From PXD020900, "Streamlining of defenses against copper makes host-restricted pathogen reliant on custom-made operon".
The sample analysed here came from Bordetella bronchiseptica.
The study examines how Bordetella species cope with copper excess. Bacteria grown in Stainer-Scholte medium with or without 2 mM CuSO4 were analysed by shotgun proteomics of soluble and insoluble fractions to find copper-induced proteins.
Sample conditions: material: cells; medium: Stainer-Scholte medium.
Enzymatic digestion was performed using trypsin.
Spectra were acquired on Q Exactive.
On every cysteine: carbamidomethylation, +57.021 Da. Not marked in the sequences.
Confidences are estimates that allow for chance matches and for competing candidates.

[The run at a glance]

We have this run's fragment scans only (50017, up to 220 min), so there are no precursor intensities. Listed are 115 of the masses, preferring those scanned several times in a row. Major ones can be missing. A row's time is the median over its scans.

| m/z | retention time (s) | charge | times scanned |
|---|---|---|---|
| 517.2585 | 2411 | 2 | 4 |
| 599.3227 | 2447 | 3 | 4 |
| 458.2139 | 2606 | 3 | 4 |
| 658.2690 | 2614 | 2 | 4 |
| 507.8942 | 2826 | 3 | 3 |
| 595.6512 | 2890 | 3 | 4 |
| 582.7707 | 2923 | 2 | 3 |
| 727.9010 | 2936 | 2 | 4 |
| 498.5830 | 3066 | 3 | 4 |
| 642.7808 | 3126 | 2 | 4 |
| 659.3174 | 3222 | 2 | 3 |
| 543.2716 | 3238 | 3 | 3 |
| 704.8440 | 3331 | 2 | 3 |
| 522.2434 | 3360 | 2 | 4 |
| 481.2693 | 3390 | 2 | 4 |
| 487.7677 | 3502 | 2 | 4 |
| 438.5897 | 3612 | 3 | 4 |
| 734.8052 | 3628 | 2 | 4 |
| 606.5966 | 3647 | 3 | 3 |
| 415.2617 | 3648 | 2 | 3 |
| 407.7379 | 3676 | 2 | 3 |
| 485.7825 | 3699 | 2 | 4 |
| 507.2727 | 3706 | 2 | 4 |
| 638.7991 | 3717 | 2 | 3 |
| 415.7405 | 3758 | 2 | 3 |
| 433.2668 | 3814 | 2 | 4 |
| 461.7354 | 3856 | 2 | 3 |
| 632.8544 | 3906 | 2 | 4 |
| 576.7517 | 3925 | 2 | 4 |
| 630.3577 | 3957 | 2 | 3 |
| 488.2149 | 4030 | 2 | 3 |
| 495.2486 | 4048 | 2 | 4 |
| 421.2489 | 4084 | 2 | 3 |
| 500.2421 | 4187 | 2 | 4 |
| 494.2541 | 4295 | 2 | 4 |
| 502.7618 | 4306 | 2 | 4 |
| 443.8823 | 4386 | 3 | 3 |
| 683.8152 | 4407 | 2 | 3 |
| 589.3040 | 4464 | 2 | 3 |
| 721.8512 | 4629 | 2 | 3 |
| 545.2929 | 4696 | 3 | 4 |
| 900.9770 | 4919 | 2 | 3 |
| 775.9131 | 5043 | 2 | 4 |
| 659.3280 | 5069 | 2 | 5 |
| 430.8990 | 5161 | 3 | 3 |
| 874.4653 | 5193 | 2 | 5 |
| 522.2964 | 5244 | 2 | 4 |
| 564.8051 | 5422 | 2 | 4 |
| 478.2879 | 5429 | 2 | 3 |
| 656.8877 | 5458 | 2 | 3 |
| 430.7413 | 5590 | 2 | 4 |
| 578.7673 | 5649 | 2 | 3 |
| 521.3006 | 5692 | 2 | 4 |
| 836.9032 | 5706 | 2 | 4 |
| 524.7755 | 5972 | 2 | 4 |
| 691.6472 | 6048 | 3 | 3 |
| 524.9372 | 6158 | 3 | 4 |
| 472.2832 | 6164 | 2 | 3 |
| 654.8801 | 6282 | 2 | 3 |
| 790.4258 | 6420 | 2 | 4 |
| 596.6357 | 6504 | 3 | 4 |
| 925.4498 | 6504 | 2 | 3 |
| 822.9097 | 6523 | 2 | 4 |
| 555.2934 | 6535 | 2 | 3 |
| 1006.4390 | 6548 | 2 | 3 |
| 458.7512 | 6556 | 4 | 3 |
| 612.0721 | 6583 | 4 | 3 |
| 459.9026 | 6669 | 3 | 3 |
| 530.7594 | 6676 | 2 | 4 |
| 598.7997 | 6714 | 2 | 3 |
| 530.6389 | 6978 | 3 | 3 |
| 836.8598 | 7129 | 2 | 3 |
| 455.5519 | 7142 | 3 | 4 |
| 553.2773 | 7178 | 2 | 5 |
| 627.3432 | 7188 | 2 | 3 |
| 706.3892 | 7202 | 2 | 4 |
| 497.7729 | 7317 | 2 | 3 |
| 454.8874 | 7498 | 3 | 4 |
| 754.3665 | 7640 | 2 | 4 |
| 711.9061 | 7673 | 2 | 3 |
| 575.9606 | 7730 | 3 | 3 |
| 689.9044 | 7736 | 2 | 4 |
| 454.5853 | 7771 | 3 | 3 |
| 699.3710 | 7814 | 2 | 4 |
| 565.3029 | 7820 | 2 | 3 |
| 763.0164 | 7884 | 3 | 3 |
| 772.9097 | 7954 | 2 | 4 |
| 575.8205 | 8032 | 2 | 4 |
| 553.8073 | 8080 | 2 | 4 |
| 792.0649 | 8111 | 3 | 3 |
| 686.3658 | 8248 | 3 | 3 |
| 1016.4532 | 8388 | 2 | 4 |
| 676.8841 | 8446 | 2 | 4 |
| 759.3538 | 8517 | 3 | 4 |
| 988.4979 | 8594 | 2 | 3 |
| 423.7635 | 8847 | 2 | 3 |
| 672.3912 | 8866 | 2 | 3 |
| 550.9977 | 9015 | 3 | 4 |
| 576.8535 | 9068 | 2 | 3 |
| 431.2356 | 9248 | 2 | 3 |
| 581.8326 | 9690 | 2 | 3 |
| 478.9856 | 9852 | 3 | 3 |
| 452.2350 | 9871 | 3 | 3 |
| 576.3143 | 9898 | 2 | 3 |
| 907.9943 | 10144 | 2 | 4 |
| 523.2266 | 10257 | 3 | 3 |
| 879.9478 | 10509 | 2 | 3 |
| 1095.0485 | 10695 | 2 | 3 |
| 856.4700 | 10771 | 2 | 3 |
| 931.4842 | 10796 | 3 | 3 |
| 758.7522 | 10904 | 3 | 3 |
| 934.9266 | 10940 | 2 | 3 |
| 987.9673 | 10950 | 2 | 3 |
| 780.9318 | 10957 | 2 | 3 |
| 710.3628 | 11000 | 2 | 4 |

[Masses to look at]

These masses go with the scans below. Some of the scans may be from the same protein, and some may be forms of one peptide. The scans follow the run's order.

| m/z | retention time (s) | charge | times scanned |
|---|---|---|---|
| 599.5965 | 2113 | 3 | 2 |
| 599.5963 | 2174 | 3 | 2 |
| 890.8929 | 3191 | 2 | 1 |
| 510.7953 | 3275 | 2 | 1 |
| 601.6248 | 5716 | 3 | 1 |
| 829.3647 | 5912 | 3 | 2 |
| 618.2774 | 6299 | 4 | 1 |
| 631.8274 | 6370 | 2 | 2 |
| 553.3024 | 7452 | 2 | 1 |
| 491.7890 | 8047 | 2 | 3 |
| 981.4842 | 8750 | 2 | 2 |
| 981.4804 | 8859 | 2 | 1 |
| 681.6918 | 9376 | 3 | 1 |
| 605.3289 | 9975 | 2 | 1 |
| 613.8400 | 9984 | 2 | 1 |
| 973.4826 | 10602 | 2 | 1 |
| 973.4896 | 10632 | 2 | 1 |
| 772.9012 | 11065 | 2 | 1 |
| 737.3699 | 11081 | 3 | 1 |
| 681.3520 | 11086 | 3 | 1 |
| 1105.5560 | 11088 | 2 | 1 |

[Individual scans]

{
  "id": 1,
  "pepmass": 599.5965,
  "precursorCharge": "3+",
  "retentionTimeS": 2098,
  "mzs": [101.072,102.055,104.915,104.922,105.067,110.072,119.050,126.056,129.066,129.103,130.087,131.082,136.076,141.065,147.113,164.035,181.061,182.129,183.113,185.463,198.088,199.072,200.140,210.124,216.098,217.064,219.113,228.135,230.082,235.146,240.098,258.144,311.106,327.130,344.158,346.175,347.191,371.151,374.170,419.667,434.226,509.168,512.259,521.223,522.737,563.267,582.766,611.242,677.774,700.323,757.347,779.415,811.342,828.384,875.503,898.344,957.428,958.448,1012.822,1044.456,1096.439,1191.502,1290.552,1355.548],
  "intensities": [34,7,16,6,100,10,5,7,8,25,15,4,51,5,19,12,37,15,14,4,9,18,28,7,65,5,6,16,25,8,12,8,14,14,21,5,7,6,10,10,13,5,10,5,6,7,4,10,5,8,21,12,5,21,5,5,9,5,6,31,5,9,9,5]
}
Leading candidate: SQQVYM[Oxidation]SEAGHESAEK
Conf.: firm
Fragment matches:
101.072	Imm-Q
102.055	Imm-E
110.072	Imm-H
129.066	int. AG
129.103	y1-H2O
130.087	y1-NH3
136.076	Imm-Y
147.113	y1
198.088	b2-H2O
199.072	b2-NH3
200.140	int. QV-CO
216.098	b2
228.135	int. QV
258.144	y2-H2O
311.106	int. YM[Oxidation]
327.130	b3-NH3
344.158	b3
347.191	y3
434.226	y4
522.737	y10++
563.267	y5
677.774	y12++
700.323	y6
757.347	y7
811.342	y8-NH3
828.384	y8
957.428	y9
1044.456	y10
1191.502	y11
1290.552	y12-CH4SO

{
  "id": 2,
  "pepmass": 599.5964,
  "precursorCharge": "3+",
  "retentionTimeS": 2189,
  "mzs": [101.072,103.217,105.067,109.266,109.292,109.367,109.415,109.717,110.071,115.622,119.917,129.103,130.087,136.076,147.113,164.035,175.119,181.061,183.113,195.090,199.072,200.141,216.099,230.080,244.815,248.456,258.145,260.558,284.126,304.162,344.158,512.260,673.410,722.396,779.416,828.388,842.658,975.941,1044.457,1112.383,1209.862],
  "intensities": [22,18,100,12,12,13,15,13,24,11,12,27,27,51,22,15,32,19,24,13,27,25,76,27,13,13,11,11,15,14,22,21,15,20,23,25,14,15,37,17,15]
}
The same precursor as scan 1, but 2 min later. Recurring here: scan 1's b2, b3, y1, y8 and y10.
Leading candidate: SQQVYM[Oxidation]SEAGHESAEK
Conf.: good
Fragment matches:
101.072	Imm-Q
110.071	Imm-H
129.103	y1-H2O
130.087	y1-NH3
136.076	Imm-Y
147.113	y1
199.072	b2-NH3
216.099	b2
258.145	y2-H2O
344.158	b3
828.388	y8
1044.457	y10

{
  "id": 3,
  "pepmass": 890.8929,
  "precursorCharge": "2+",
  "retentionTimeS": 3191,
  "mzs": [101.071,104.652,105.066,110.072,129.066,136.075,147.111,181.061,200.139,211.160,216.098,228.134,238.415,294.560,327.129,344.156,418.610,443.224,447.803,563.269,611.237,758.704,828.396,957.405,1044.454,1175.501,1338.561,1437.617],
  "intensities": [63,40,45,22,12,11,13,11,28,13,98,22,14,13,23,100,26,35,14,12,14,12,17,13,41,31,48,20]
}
Compared with scan 2, this peptide measures about 16.00 Da lighter. Recurring here: that scan's b2, b3, y1, y8 and y10.
Leading candidate: SQQVYMSEAGHESAEK
Conf.: firm
Fragment matches:
101.071	Imm-Q
110.072	Imm-H
129.066	int. AG
136.075	Imm-Y
147.111	y1
200.139	int. QV-CO
216.098	b2
228.134	int. QV
327.129	b3-NH3
344.156	b3
443.224	b4
563.269	y5
828.396	y8
1044.454	y10
1175.501	y11
1338.561	y12
1437.617	y13

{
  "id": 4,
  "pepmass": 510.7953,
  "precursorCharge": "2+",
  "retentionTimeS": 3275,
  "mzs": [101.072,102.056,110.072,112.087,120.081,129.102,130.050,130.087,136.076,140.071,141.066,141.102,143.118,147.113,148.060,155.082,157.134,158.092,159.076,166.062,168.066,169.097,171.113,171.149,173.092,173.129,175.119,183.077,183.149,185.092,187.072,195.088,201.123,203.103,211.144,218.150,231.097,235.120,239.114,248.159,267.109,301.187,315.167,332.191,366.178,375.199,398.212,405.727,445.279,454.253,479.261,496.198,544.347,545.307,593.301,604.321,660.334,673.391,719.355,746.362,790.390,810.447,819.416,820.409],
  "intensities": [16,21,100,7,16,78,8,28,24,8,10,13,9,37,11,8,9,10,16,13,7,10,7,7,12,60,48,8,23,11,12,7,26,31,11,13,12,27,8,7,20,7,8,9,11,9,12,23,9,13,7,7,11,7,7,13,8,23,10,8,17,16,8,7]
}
Leading candidate: LPHEVLNAK
Conf.: firm
Fragment matches:
102.056	Imm-E
110.072	Imm-H
129.102	y1-H2O
130.087	y1-NH3
147.113	y1
183.149	a2
201.123	y2-NH3
211.144	b2
218.150	y2
315.167	y3-NH3
332.191	y3
366.178	int. HEV
405.727	y7++
445.279	y4
454.253	y8++
479.261	int. HEVL
544.347	y5
673.391	y6
810.447	y7

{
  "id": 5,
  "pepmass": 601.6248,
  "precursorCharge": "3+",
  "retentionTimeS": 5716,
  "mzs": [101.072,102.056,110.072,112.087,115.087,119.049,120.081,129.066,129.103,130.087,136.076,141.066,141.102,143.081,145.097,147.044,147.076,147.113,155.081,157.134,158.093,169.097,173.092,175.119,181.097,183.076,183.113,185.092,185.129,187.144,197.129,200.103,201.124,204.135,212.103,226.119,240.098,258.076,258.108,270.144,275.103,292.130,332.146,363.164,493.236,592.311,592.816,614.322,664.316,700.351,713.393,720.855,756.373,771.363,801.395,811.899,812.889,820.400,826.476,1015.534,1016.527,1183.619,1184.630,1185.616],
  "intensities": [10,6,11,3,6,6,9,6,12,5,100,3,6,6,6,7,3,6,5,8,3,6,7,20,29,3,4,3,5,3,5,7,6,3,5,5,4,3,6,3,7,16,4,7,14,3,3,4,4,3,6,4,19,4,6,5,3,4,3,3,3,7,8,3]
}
Leading candidate: YQAILNDIRDCHER
Conf.: good
Fragment matches:
101.072	Imm-Q
102.056	Imm-E
110.072	Imm-H
112.087	Imm-R-NH3
136.076	Imm-Y
157.134	int. AI-CO
158.093	y1-NH3
175.119	y1
185.129	int. AI
200.103	int. QA
275.103	b2-NH3
292.130	b2
363.164	b3
493.236	y7++
664.316	y10++
720.855	y11++
756.373	y12++
820.400	y13++

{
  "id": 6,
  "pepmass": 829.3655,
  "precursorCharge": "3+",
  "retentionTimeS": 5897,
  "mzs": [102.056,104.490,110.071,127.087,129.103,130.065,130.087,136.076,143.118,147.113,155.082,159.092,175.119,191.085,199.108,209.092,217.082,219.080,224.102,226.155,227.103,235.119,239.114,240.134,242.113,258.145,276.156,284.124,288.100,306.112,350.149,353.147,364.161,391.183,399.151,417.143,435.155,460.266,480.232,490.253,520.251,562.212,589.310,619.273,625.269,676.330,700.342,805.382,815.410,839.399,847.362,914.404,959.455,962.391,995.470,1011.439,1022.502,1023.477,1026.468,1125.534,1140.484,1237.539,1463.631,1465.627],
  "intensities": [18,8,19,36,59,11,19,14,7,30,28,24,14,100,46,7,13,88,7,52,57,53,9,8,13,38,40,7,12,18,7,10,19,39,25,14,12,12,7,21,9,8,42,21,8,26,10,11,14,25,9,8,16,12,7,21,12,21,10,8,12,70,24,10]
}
Leading candidate: M[Oxidation]ASEPKPHEPEPEGDYWVDEK
Conf.: firm
Fragment matches:
102.056	Imm-E
110.071	Imm-H
129.103	y1-H2O
130.087	y1-NH3
136.076	Imm-Y
147.113	y1
155.082	b2-CH4SO
159.092	Imm-W
191.085	a2
199.108	int. EP-CO
209.092	int. EP-H2O
217.082	int. SE
219.080	b2
226.155	int. PK
227.103	int. EP
235.119	int. PH
242.113	b3-CH4SO
258.145	y2-H2O
276.156	y2
284.124	int. PEG
288.100	b3-H2O
306.112	b3
350.149	int. YW
364.161	int. PHE
391.183	y3
399.151	int. PEGD
417.143	b4-H2O
435.155	b4
460.266	int. PKPH
490.253	y4
562.212	int. PEGDY
589.310	int. PKPHE
619.273	y10++
676.330	y5
839.399	y6
959.455	b9-CH4SO
1011.439	y8
1026.468	y17++
1140.484	y9
1237.539	y10
1463.631	y12

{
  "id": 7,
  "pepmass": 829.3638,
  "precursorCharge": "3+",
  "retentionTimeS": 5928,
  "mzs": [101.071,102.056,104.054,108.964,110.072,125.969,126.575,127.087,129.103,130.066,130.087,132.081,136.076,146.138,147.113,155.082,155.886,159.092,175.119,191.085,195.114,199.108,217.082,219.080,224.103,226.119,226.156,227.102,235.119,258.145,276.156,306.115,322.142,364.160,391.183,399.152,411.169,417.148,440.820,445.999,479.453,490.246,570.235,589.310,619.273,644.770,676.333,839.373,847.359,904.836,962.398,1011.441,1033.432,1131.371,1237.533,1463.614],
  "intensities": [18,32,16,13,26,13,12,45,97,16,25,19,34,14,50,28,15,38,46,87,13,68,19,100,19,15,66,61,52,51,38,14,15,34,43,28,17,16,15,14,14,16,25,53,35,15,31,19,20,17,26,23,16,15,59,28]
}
Same precursor as scan 6. Shared peaks include scan 6's y1, y2, y3, y4, y5, y8, y10 and y10++.
Leading candidate: M[Oxidation]ASEPKPHEPEPEGDYWVDEK
Conf.: firm
Fragment matches:
102.056	Imm-E
104.054	Imm-M
110.072	Imm-H
129.103	y1-H2O
130.066	y2-NH3++
130.087	y1-NH3
136.076	Imm-Y
147.113	y1
155.082	b2-CH4SO
159.092	Imm-W
191.085	a2
199.108	int. EP-CO
217.082	int. SE
219.080	b2
226.156	int. PK
227.102	int. EP
235.119	int. PH
258.145	y2-H2O
276.156	y2
306.115	b3
322.142	b6-NH3++
364.160	int. PHE
391.183	y3
399.152	int. PEGD
417.148	b4-H2O
490.246	y4
589.310	int. PKPHE
619.273	y10++
676.333	y5
1011.441	y8
1237.533	y10

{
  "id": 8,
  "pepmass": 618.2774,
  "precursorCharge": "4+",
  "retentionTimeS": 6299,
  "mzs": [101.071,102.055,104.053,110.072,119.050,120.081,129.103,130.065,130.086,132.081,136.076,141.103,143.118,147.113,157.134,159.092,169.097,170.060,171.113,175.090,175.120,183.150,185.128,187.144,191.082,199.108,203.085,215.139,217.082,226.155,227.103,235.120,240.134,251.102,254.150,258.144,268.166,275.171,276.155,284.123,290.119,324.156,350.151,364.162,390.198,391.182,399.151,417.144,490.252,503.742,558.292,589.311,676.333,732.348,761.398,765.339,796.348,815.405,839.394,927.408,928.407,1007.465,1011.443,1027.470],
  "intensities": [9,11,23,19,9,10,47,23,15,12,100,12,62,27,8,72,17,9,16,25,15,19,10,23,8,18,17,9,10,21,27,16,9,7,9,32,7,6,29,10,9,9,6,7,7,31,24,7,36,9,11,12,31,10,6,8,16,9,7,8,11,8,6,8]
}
Relative to scan 7, the neutral mass is about 15.99 Da lighter. Recurring here: scan 7's y1, y2, y3, y4, y5 and y8. Moved by the same mass: scan 7's b2 to 203.085, b3 to 290.119.
Leading candidate: MASEPKPHEPEPEGDYWVDEK
Conf.: firm
Fragment matches:
102.055	Imm-E
104.053	Imm-M
110.072	Imm-H
129.103	y1-H2O
130.086	y1-NH3
136.076	Imm-Y
147.113	y1
159.092	Imm-W
175.090	a2
199.108	int. EP-CO
203.085	b2
217.082	int. SE
226.155	int. PK
227.103	int. EP
235.120	int. PH
258.144	y2-H2O
276.155	y2
284.123	int. PEG
290.119	b3
324.156	int. PEP
350.151	int. YW
364.162	int. PHE
391.182	y3
399.151	int. PEGD
490.252	y4
589.311	int. PKPHE
676.333	y5
839.394	y6
1007.465	b9
1011.443	y8

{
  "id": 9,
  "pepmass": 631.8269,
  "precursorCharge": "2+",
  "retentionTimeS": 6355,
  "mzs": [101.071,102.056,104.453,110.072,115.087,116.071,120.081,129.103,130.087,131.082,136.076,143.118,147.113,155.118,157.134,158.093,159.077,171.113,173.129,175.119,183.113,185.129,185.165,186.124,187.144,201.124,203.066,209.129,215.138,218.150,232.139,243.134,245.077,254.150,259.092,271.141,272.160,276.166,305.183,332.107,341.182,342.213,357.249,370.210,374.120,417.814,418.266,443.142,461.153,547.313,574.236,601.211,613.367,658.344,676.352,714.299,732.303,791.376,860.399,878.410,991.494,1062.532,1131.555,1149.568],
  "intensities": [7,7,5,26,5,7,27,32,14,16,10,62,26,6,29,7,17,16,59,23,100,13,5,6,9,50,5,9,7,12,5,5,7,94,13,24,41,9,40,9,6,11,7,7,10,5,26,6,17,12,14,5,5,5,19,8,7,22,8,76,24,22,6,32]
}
Leading candidate: ISALSDEELSAK
Conf.: firm
Fragment matches:
102.056	Imm-E
129.103	y1-H2O
130.087	y1-NH3
131.082	int. SA-CO
147.113	y1
157.134	int. AL-CO
159.077	int. SA
173.129	a2
183.113	b2-H2O
185.129	int. AL
201.124	b2
203.066	int. SD
215.138	int. EL-CO
218.150	y2
243.134	int. EL
245.077	int. DE
254.150	b3-H2O
259.092	int. EE
272.160	b3
305.183	y3
332.107	int. SDE
374.120	int. DEE
418.266	y4
461.153	int. SDEE
547.313	y5
658.344	y6-H2O
676.352	y6
791.376	y7
860.399	y8-H2O
878.410	y8
991.494	y9
1062.532	y10
1131.555	y11-H2O
1149.568	y11

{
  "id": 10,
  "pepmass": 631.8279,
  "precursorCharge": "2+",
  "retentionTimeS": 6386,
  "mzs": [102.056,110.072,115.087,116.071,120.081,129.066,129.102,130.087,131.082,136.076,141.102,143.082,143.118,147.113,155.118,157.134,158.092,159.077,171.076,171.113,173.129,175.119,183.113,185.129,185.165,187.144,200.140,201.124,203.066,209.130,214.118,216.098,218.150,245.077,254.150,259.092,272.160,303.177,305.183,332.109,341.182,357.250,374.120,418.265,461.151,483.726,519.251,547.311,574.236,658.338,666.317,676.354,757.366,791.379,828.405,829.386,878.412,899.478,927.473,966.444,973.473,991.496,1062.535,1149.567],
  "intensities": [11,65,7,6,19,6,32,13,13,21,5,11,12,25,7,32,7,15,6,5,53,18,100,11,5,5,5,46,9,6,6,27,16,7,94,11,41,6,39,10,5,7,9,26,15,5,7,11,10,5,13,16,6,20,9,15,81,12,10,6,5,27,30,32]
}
Same precursor as scan 9. The peaks in common include scan 9's y4, y5, y6, y7, y8, y9, y10 and y11.
Leading candidate: ISALSDEELSAK
Conf.: firm
Fragment matches:
102.056	Imm-E
129.102	y1-H2O
130.087	y1-NH3
131.082	int. SA-CO
147.113	y1
157.134	int. AL-CO
159.077	int. SA
173.129	a2
183.113	b2-H2O
185.129	int. AL
200.140	y2-H2O
201.124	b2
203.066	int. SD
218.150	y2
245.077	int. DE
254.150	b3-H2O
259.092	int. EE
272.160	b3
305.183	y3
332.109	int. SDE
374.120	int. DEE
418.265	y4
461.151	int. SDEE
547.311	y5
658.338	y6-H2O
676.354	y6
791.379	y7
878.412	y8
991.496	y9
1062.535	y10
1149.567	y11

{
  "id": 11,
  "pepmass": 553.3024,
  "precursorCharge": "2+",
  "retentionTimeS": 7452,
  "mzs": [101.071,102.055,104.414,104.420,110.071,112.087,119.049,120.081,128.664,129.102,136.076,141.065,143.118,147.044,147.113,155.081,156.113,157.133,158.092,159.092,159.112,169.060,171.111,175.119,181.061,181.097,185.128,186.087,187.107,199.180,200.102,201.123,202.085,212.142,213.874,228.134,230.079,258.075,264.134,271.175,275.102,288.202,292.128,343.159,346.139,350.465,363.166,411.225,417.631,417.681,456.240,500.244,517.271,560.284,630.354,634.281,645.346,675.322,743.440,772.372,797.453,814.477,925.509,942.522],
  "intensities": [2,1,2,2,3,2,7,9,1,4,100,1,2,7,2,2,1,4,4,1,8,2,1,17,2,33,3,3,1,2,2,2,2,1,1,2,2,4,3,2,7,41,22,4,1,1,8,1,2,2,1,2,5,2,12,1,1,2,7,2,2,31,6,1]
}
Relative to scan 5, this peptide measures about 697.26 Da lighter. Recurring here: scan 5's b2, b3 and y1.
Leading candidate: YQAILNDIR
Conf.: firm
Fragment matches:
101.071	Imm-Q
112.087	Imm-R-NH3
136.076	Imm-Y
157.133	int. AI-CO
158.092	y1-NH3
175.119	y1
185.128	int. AI
200.102	int. QA
228.134	int. LN
230.079	int. ND
264.134	a2
271.175	y2-NH3
275.102	b2-NH3
288.202	y2
292.128	b2
343.159	int. LND
346.139	b3-NH3
363.166	b3
500.244	y4-NH3
517.271	y4
630.354	y5
743.440	y6
797.453	y7-NH3
814.477	y7
925.509	y8-NH3

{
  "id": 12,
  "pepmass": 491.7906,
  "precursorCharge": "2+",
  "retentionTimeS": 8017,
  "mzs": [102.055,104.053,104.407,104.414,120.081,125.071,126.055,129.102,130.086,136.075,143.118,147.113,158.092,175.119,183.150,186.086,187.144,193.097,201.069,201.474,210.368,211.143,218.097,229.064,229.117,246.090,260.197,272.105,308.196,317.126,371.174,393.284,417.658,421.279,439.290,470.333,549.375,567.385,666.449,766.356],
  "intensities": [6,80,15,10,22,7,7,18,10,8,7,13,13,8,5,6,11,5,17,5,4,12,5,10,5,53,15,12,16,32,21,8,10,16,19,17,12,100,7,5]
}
Leading candidate: MNAVPPLLK
Conf.: firm
Fragment matches:
104.053	Imm-M
129.102	y1-H2O
130.086	y1-NH3
147.113	y1
158.092	int. NA-CO
183.150	int. PL-CO
186.086	int. NA
211.143	int. PL
218.097	a2
229.064	b2-NH3
246.090	b2
260.197	y2
308.196	int. PPL
317.126	b3
421.279	int. PPLL
470.333	y4
567.385	y5
666.449	y6

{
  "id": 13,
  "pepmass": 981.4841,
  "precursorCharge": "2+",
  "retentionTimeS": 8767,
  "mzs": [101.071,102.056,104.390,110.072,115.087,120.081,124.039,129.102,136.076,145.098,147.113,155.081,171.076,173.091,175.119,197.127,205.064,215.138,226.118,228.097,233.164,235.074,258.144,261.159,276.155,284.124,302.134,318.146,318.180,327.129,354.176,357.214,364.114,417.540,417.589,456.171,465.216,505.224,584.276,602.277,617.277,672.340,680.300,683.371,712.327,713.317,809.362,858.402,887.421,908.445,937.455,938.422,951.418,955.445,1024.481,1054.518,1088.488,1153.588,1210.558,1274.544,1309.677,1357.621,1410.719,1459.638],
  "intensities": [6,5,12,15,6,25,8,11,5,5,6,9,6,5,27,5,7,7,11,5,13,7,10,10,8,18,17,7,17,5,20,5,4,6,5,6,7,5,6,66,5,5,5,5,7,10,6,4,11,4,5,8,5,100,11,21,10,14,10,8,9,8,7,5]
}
Leading candidate: FLGM[Oxidation]STGVVVPQQPNDEK
Conf.: firm
Fragment matches:
101.071	Imm-Q
102.056	Imm-E
120.081	Imm-F
129.102	y1-H2O
147.113	y1
197.127	int. VP
205.064	int. GM[Oxidation]
226.118	int. PQ
233.164	a2
235.074	int. M[Oxidation]S
258.144	y2-H2O
261.159	b2
276.155	y2
318.146	int. LGM[Oxidation]
318.180	b3
327.129	int. PND
354.176	int. PQQ
357.214	int. TGVV
456.171	int. PNDE
465.216	b4
505.224	y4
602.277	y5
680.300	int. PQQPND
712.327	y6-H2O
908.445	b9
938.422	y8-NH3
955.445	y8
1054.518	y9
1153.588	y10
1309.677	y12
1410.719	y13

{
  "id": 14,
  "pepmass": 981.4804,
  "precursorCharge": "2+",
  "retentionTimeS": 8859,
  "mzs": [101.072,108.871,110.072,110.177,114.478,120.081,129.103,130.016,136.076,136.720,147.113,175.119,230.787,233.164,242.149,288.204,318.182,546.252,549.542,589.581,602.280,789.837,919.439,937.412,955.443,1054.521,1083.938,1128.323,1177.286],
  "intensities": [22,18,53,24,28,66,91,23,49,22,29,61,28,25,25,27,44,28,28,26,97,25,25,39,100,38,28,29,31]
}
Same precursor as scan 13, but 2 min later. Shared peaks include that scan's b3, y1, y5, y8 and y9.
Leading candidate: FLGM[Oxidation]STGVVVPQQPNDEK
Conf.: good
Fragment matches:
101.072	Imm-Q
120.081	Imm-F
129.103	y1-H2O
147.113	y1
233.164	a2
318.182	b3
602.280	y5
955.443	y8
1054.521	y9

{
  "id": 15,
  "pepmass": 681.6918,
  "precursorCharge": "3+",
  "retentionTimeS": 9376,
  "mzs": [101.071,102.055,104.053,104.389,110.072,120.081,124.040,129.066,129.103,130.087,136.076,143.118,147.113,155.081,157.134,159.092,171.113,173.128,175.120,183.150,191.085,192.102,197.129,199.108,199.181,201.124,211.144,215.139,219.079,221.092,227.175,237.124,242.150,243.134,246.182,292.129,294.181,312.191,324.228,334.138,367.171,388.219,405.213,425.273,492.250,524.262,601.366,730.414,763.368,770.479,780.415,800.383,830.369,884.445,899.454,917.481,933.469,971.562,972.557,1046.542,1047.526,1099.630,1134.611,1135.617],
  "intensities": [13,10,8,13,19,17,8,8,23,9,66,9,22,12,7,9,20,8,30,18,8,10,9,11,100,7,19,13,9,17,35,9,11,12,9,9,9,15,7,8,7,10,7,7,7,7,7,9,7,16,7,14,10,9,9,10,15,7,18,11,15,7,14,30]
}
Leading candidate: TPLIISGQAEDHTELYVR as its M+1 isotope
Conf.: fair
Fragment matches:
101.071	Imm-Q
102.055	Imm-E
110.072	Imm-H
136.076	Imm-Y
171.113	a2
175.120	y1
199.108	b2
294.181	b3-H2O
312.191	b3
324.228	int. PLI
425.273	b4
780.415	y6
800.383	y14-H2O++
917.481	y7

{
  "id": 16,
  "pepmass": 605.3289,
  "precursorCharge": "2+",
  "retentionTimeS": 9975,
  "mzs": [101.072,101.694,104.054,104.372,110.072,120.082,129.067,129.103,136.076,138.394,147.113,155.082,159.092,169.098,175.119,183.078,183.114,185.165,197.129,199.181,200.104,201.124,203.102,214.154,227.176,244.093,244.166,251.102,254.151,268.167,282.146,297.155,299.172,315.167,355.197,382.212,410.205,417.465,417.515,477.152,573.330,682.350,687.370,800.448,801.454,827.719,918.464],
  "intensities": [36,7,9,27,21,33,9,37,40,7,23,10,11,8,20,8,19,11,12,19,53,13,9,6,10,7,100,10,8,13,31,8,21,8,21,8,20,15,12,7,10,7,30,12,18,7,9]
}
Leading candidate: [Gln->pyro-Glu]-QVAQINSLEPK
Conf.: firm
Fragment matches:
101.072	Imm-Q
129.103	y1-H2O
147.113	y1
183.114	a2
244.166	y2
254.151	a3
282.146	b3
297.155	int. INS-H2O
299.172	int. VAQ
315.167	int. INS
355.197	y3-H2O
382.212	a4
410.205	b4
573.330	y5
687.370	y6
800.448	y7

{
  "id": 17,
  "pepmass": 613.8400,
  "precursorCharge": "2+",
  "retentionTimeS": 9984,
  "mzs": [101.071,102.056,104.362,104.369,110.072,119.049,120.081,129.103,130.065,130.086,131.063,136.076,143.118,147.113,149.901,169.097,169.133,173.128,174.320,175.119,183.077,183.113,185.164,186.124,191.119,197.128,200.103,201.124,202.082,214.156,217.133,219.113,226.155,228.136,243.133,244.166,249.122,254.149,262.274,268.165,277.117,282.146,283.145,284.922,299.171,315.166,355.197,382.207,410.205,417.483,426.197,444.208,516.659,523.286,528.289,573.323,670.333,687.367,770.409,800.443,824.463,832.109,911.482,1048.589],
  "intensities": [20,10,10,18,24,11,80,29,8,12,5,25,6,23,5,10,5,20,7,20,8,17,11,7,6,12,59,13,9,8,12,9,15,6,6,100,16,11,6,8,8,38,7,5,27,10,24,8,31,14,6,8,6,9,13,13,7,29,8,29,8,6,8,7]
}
Compared with scan 16, the neutral mass is about 17.02 Da heavier. Recurring here: that scan's y1, y2, y5, y6 and y7. Shifted by that mass: scan 16's b3 to 299.171.
Leading candidate: QVAQINSLEPK
Conf.: firm
Fragment matches:
101.071	a1
102.056	Imm-E
129.103	y1-H2O
130.086	y1-NH3
147.113	y1
226.155	y2-H2O
228.136	b2
244.166	y2
282.146	b3-NH3
299.171	b3
315.166	int. INS
355.197	y3-H2O
410.205	b4-NH3
444.208	int. NSLE
523.286	b5-NH3
573.323	y5
670.333	y6-NH3
687.367	y6
800.443	y7
911.482	y8-NH3

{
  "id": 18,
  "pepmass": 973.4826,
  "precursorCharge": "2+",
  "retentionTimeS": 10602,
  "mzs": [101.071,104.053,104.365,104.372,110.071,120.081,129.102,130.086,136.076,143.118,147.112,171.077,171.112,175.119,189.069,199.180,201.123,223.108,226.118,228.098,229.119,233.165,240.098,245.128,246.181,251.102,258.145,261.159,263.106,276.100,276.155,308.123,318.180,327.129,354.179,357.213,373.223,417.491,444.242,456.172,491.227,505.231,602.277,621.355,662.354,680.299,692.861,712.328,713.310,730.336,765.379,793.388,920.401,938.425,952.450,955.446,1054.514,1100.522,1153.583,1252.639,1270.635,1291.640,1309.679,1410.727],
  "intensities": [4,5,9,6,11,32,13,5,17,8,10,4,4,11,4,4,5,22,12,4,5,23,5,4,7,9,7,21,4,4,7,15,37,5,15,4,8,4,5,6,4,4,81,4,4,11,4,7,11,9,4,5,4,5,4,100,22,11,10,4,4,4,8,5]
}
Relative to scan 14, the neutral mass is about 16.00 Da lighter. The peaks in common include that scan's b3, y1, y5, y8 and y9.
Leading candidate: FLGMSTGVVVPQQPNDEK
Conf.: good
Fragment matches:
101.071	Imm-Q
104.053	Imm-M
120.081	Imm-F
129.102	y1-H2O
130.086	y1-NH3
143.118	int. LG-CO
147.112	y1
171.112	int. LG
189.069	int. GM
226.118	int. PQ
233.165	a2
258.145	y2-H2O
261.159	b2
276.100	int. GMS
276.155	y2
318.180	b3
327.129	int. PND
354.179	int. PQQ
357.213	int. TGVV
456.172	int. PNDE
602.277	y5
680.299	int. PQQPND
712.328	y6-H2O
713.310	y6-NH3
730.336	y6
793.388	b8
938.425	y8-NH3
955.446	y8
1054.514	y9
1153.583	y10
1309.679	y12
1410.727	y13

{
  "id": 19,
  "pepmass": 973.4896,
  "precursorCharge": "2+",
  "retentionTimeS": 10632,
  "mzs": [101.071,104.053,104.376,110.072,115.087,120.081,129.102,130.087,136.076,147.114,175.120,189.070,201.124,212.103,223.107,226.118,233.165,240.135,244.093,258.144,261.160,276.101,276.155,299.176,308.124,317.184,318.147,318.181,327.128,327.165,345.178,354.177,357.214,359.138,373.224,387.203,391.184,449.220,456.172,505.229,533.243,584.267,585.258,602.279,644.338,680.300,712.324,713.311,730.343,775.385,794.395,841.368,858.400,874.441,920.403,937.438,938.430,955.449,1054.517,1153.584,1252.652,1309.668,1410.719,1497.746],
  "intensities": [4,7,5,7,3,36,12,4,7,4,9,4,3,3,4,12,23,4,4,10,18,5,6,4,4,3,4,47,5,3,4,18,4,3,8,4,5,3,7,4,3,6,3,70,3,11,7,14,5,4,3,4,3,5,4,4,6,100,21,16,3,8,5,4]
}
Same precursor as scan 18. The peaks in common include scan 18's y2, y5, y6, y8, y9, y10, y12 and y13.
Leading candidate: FLGMSTGVVVPQQPNDEK
Conf.: firm
Fragment matches:
101.071	Imm-Q
104.053	Imm-M
120.081	Imm-F
129.102	y1-H2O
130.087	y1-NH3
147.114	y1
189.070	int. GM
212.103	int. PN
226.118	int. PQ
233.165	a2
258.144	y2-H2O
261.160	b2
276.101	int. GMS
276.155	y2
318.181	b3
327.128	int. PND
345.178	int. STGV
354.177	int. PQQ
357.214	int. TGVV
391.184	y3
449.220	b4
456.172	int. PNDE
505.229	y4
584.267	y5-H2O
585.258	y5-NH3
602.279	y5
680.300	int. PQQPND
712.324	y6-H2O
713.311	y6-NH3
730.343	y6
775.385	b8-H2O
841.368	y7-NH3
858.400	y7
874.441	b9-H2O
937.438	y8-H2O
938.430	y8-NH3
955.449	y8
1054.517	y9
1153.584	y10
1252.652	y11
1309.668	y12
1410.719	y13
1497.746	y14

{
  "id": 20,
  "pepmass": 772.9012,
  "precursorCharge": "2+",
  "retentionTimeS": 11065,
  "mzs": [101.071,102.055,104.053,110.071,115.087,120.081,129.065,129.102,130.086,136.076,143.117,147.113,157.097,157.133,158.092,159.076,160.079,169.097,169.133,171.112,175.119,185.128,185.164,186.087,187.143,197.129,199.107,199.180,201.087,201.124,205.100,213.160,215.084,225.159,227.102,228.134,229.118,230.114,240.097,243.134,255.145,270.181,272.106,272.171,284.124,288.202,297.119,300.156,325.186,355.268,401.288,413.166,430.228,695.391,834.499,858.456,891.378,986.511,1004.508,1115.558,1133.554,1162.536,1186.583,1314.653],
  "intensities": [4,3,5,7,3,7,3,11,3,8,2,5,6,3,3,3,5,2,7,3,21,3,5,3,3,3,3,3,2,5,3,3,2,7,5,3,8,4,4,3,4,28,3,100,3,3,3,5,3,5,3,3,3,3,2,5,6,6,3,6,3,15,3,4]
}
Leading candidate: VGLLPEGESLYDPR
Conf.: good
Fragment matches:
102.055	Imm-E
129.102	a2
136.076	Imm-Y
143.117	int. GL-CO
157.097	b2
158.092	y1-NH3
171.112	int. GL
175.119	y1
199.107	int. PE-CO
201.124	int. SL
227.102	int. PE
255.145	y2-NH3
270.181	b3
272.171	y2
284.124	int. PEG
413.166	int. PEGE
1162.536	y10
Probably mixed in: MTGAAEQYMYILR, 2+, precursor 773.87. Ions: y2 288.202, y3 401.288, y5 695.391, y6 858.456, y7 986.511, y8 1115.558, y9 1186.583, y11 1314.653

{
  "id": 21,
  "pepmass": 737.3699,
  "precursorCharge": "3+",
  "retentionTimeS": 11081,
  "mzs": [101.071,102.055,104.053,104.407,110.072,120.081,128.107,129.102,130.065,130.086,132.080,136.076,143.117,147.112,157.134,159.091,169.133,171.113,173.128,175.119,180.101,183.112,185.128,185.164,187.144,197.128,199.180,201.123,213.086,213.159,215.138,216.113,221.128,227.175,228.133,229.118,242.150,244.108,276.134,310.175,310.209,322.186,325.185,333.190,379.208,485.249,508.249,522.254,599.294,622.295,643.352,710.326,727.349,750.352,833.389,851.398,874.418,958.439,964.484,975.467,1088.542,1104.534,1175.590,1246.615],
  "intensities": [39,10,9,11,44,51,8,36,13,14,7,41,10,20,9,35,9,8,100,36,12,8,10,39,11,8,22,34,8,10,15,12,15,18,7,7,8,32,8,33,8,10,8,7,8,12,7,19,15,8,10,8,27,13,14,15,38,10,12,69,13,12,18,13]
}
Leading candidate: IQHENQTLASITFQNYFR
Conf.: firm
Fragment matches:
101.071	Imm-Q
102.055	Imm-E
110.072	Imm-H
120.081	Imm-F
136.076	Imm-Y
157.134	int. LA-CO
173.128	int. SI-CO
175.119	y1
183.112	int. SI-H2O
185.128	int. LA
187.144	int. TL-CO
197.128	int. TL-H2O
201.123	int. SI
215.138	int. TL
242.150	b2
276.134	int. FQ
322.186	y2
379.208	b3
485.249	y3
508.249	b4
599.294	y4
622.295	b5
710.326	y5-NH3
727.349	y5
750.352	b6
833.389	b7-H2O
851.398	b7
874.418	y6
958.439	y7-NH3
964.484	b8
975.467	y7
1088.542	y8
1104.534	b10-H2O
1175.590	y9
1246.615	y10

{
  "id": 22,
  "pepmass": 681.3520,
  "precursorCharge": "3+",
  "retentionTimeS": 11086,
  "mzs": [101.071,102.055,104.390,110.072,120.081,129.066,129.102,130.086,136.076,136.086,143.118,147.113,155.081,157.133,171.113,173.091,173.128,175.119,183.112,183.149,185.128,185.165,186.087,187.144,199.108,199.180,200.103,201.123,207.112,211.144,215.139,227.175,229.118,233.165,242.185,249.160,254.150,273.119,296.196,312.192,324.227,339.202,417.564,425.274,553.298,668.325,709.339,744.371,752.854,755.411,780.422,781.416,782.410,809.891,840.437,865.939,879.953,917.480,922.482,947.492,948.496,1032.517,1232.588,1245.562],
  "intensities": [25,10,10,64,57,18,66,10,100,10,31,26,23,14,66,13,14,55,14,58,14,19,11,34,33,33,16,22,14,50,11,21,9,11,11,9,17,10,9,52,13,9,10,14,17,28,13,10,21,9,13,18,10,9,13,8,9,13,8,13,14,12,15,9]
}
Leading candidate: TPLIISGQAEDHTELYVR
Conf.: good
Fragment matches:
101.071	Imm-Q
102.055	Imm-E
110.072	Imm-H
136.076	Imm-Y
171.113	a2
175.119	y1
199.108	b2
273.119	int. SGQ
312.192	b3
324.227	int. PLI
425.274	b4
709.339	y12++
752.854	y13++
780.422	y6
865.939	y15++
917.480	y7
922.482	y16++
1032.517	y8
1232.588	y10

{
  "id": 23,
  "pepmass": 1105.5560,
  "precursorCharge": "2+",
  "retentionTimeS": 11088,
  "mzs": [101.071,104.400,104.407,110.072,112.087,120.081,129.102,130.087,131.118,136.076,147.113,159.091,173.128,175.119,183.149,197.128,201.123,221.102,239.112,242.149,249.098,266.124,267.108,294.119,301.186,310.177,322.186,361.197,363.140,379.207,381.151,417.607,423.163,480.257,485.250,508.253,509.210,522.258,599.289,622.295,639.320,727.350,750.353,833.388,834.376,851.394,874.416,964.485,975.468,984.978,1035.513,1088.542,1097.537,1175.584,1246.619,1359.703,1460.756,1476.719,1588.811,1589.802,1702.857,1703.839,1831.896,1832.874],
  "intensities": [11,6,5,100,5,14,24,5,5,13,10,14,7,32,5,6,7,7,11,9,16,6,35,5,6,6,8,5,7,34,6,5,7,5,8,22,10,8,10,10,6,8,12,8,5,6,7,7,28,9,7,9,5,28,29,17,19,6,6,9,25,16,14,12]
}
The same neutral mass as scan 21, in a different charge state and at about the same time. Recurring here: that scan's y3, y4, y5, y6, y7, y8, y9 and y10.
Leading candidate: IQHENQTLASITFQNYFR
Conf.: firm
Fragment matches:
101.071	Imm-Q
110.072	Imm-H
112.087	Imm-R-NH3
120.081	Imm-F
136.076	Imm-Y
173.128	int. SI-CO
175.119	y1
201.123	int. SI
239.112	int. HE-CO
242.149	b2
249.098	int. HE-H2O
266.124	int. QH
267.108	int. HE
322.186	y2
361.197	b3-H2O
363.140	int. HEN-H2O
379.207	b3
381.151	int. HEN
480.257	a4
485.250	y3
508.253	b4
509.210	int. QHEN
599.289	y4
622.295	b5
727.350	y5
750.353	b6
833.388	b7-H2O
834.376	b7-NH3
851.394	b7
874.416	y6
964.485	b8
975.468	y7
984.978	y16++
1035.513	b9
1088.542	y8
1175.584	y9
1246.619	y10
1359.703	y11
1460.756	y12
1588.811	y13
1589.802	y13 iso1
1702.857	y14
1831.896	y15

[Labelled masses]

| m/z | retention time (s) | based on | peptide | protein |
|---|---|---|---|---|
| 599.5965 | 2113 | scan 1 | SQQVYM[Oxidation]SEAGHESAEK | secA |
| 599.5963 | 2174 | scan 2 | SQQVYM[Oxidation]SEAGHESAEK | secA |
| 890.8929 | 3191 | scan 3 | SQQVYMSEAGHESAEK | secA |
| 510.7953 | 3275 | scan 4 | LPHEVLNAK | secA |
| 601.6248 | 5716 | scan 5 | YQAILNDIRDCHER | secA |
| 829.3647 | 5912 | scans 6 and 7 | M[Oxidation]ASEPKPHEPEPEGDYWVDEK | secA |
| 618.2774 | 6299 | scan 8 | MASEPKPHEPEPEGDYWVDEK | secA |
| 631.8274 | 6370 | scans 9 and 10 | ISALSDEELSAK | secA |
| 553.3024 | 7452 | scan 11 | YQAILNDIR | secA |
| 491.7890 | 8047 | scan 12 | MNAVPPLLK | secA |
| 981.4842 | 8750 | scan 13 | FLGM[Oxidation]STGVVVPQQPNDEK | secA |
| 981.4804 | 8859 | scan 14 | FLGM[Oxidation]STGVVVPQQPNDEK | secA |
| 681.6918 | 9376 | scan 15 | TPLIISGQAEDHTELYVR as its M+1 isotope (uncertain) | secA, if the peptide is right |
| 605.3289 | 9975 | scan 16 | [Gln->pyro-Glu]-QVAQINSLEPK | secA |
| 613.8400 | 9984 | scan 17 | QVAQINSLEPK | secA |
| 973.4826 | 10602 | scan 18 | FLGMSTGVVVPQQPNDEK | secA |
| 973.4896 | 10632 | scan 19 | FLGMSTGVVVPQQPNDEK | secA |
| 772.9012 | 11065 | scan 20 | VGLLPEGESLYDPR | secA |
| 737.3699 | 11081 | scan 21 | IQHENQTLASITFQNYFR | secA |
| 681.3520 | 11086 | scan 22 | TPLIISGQAEDHTELYVR | secA |
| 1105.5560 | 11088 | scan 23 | IQHENQTLASITFQNYFR | secA |

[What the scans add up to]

- Scans 1, 2, 3, 4, 5, 6, 7, 8, 9, 10, 11, 12, 13, 14, 16, 17, 18, 19, 20, 21, 22 and 23: 12 peptides of Protein translocase subunit SecA (secA, Q7WFT1). These scans cover residues 23-45, 148-165, 220-246, 248-284, 289-302, 365-382, 435-448 and 474-482 of its 911 residues. Scan 15 may belong here too.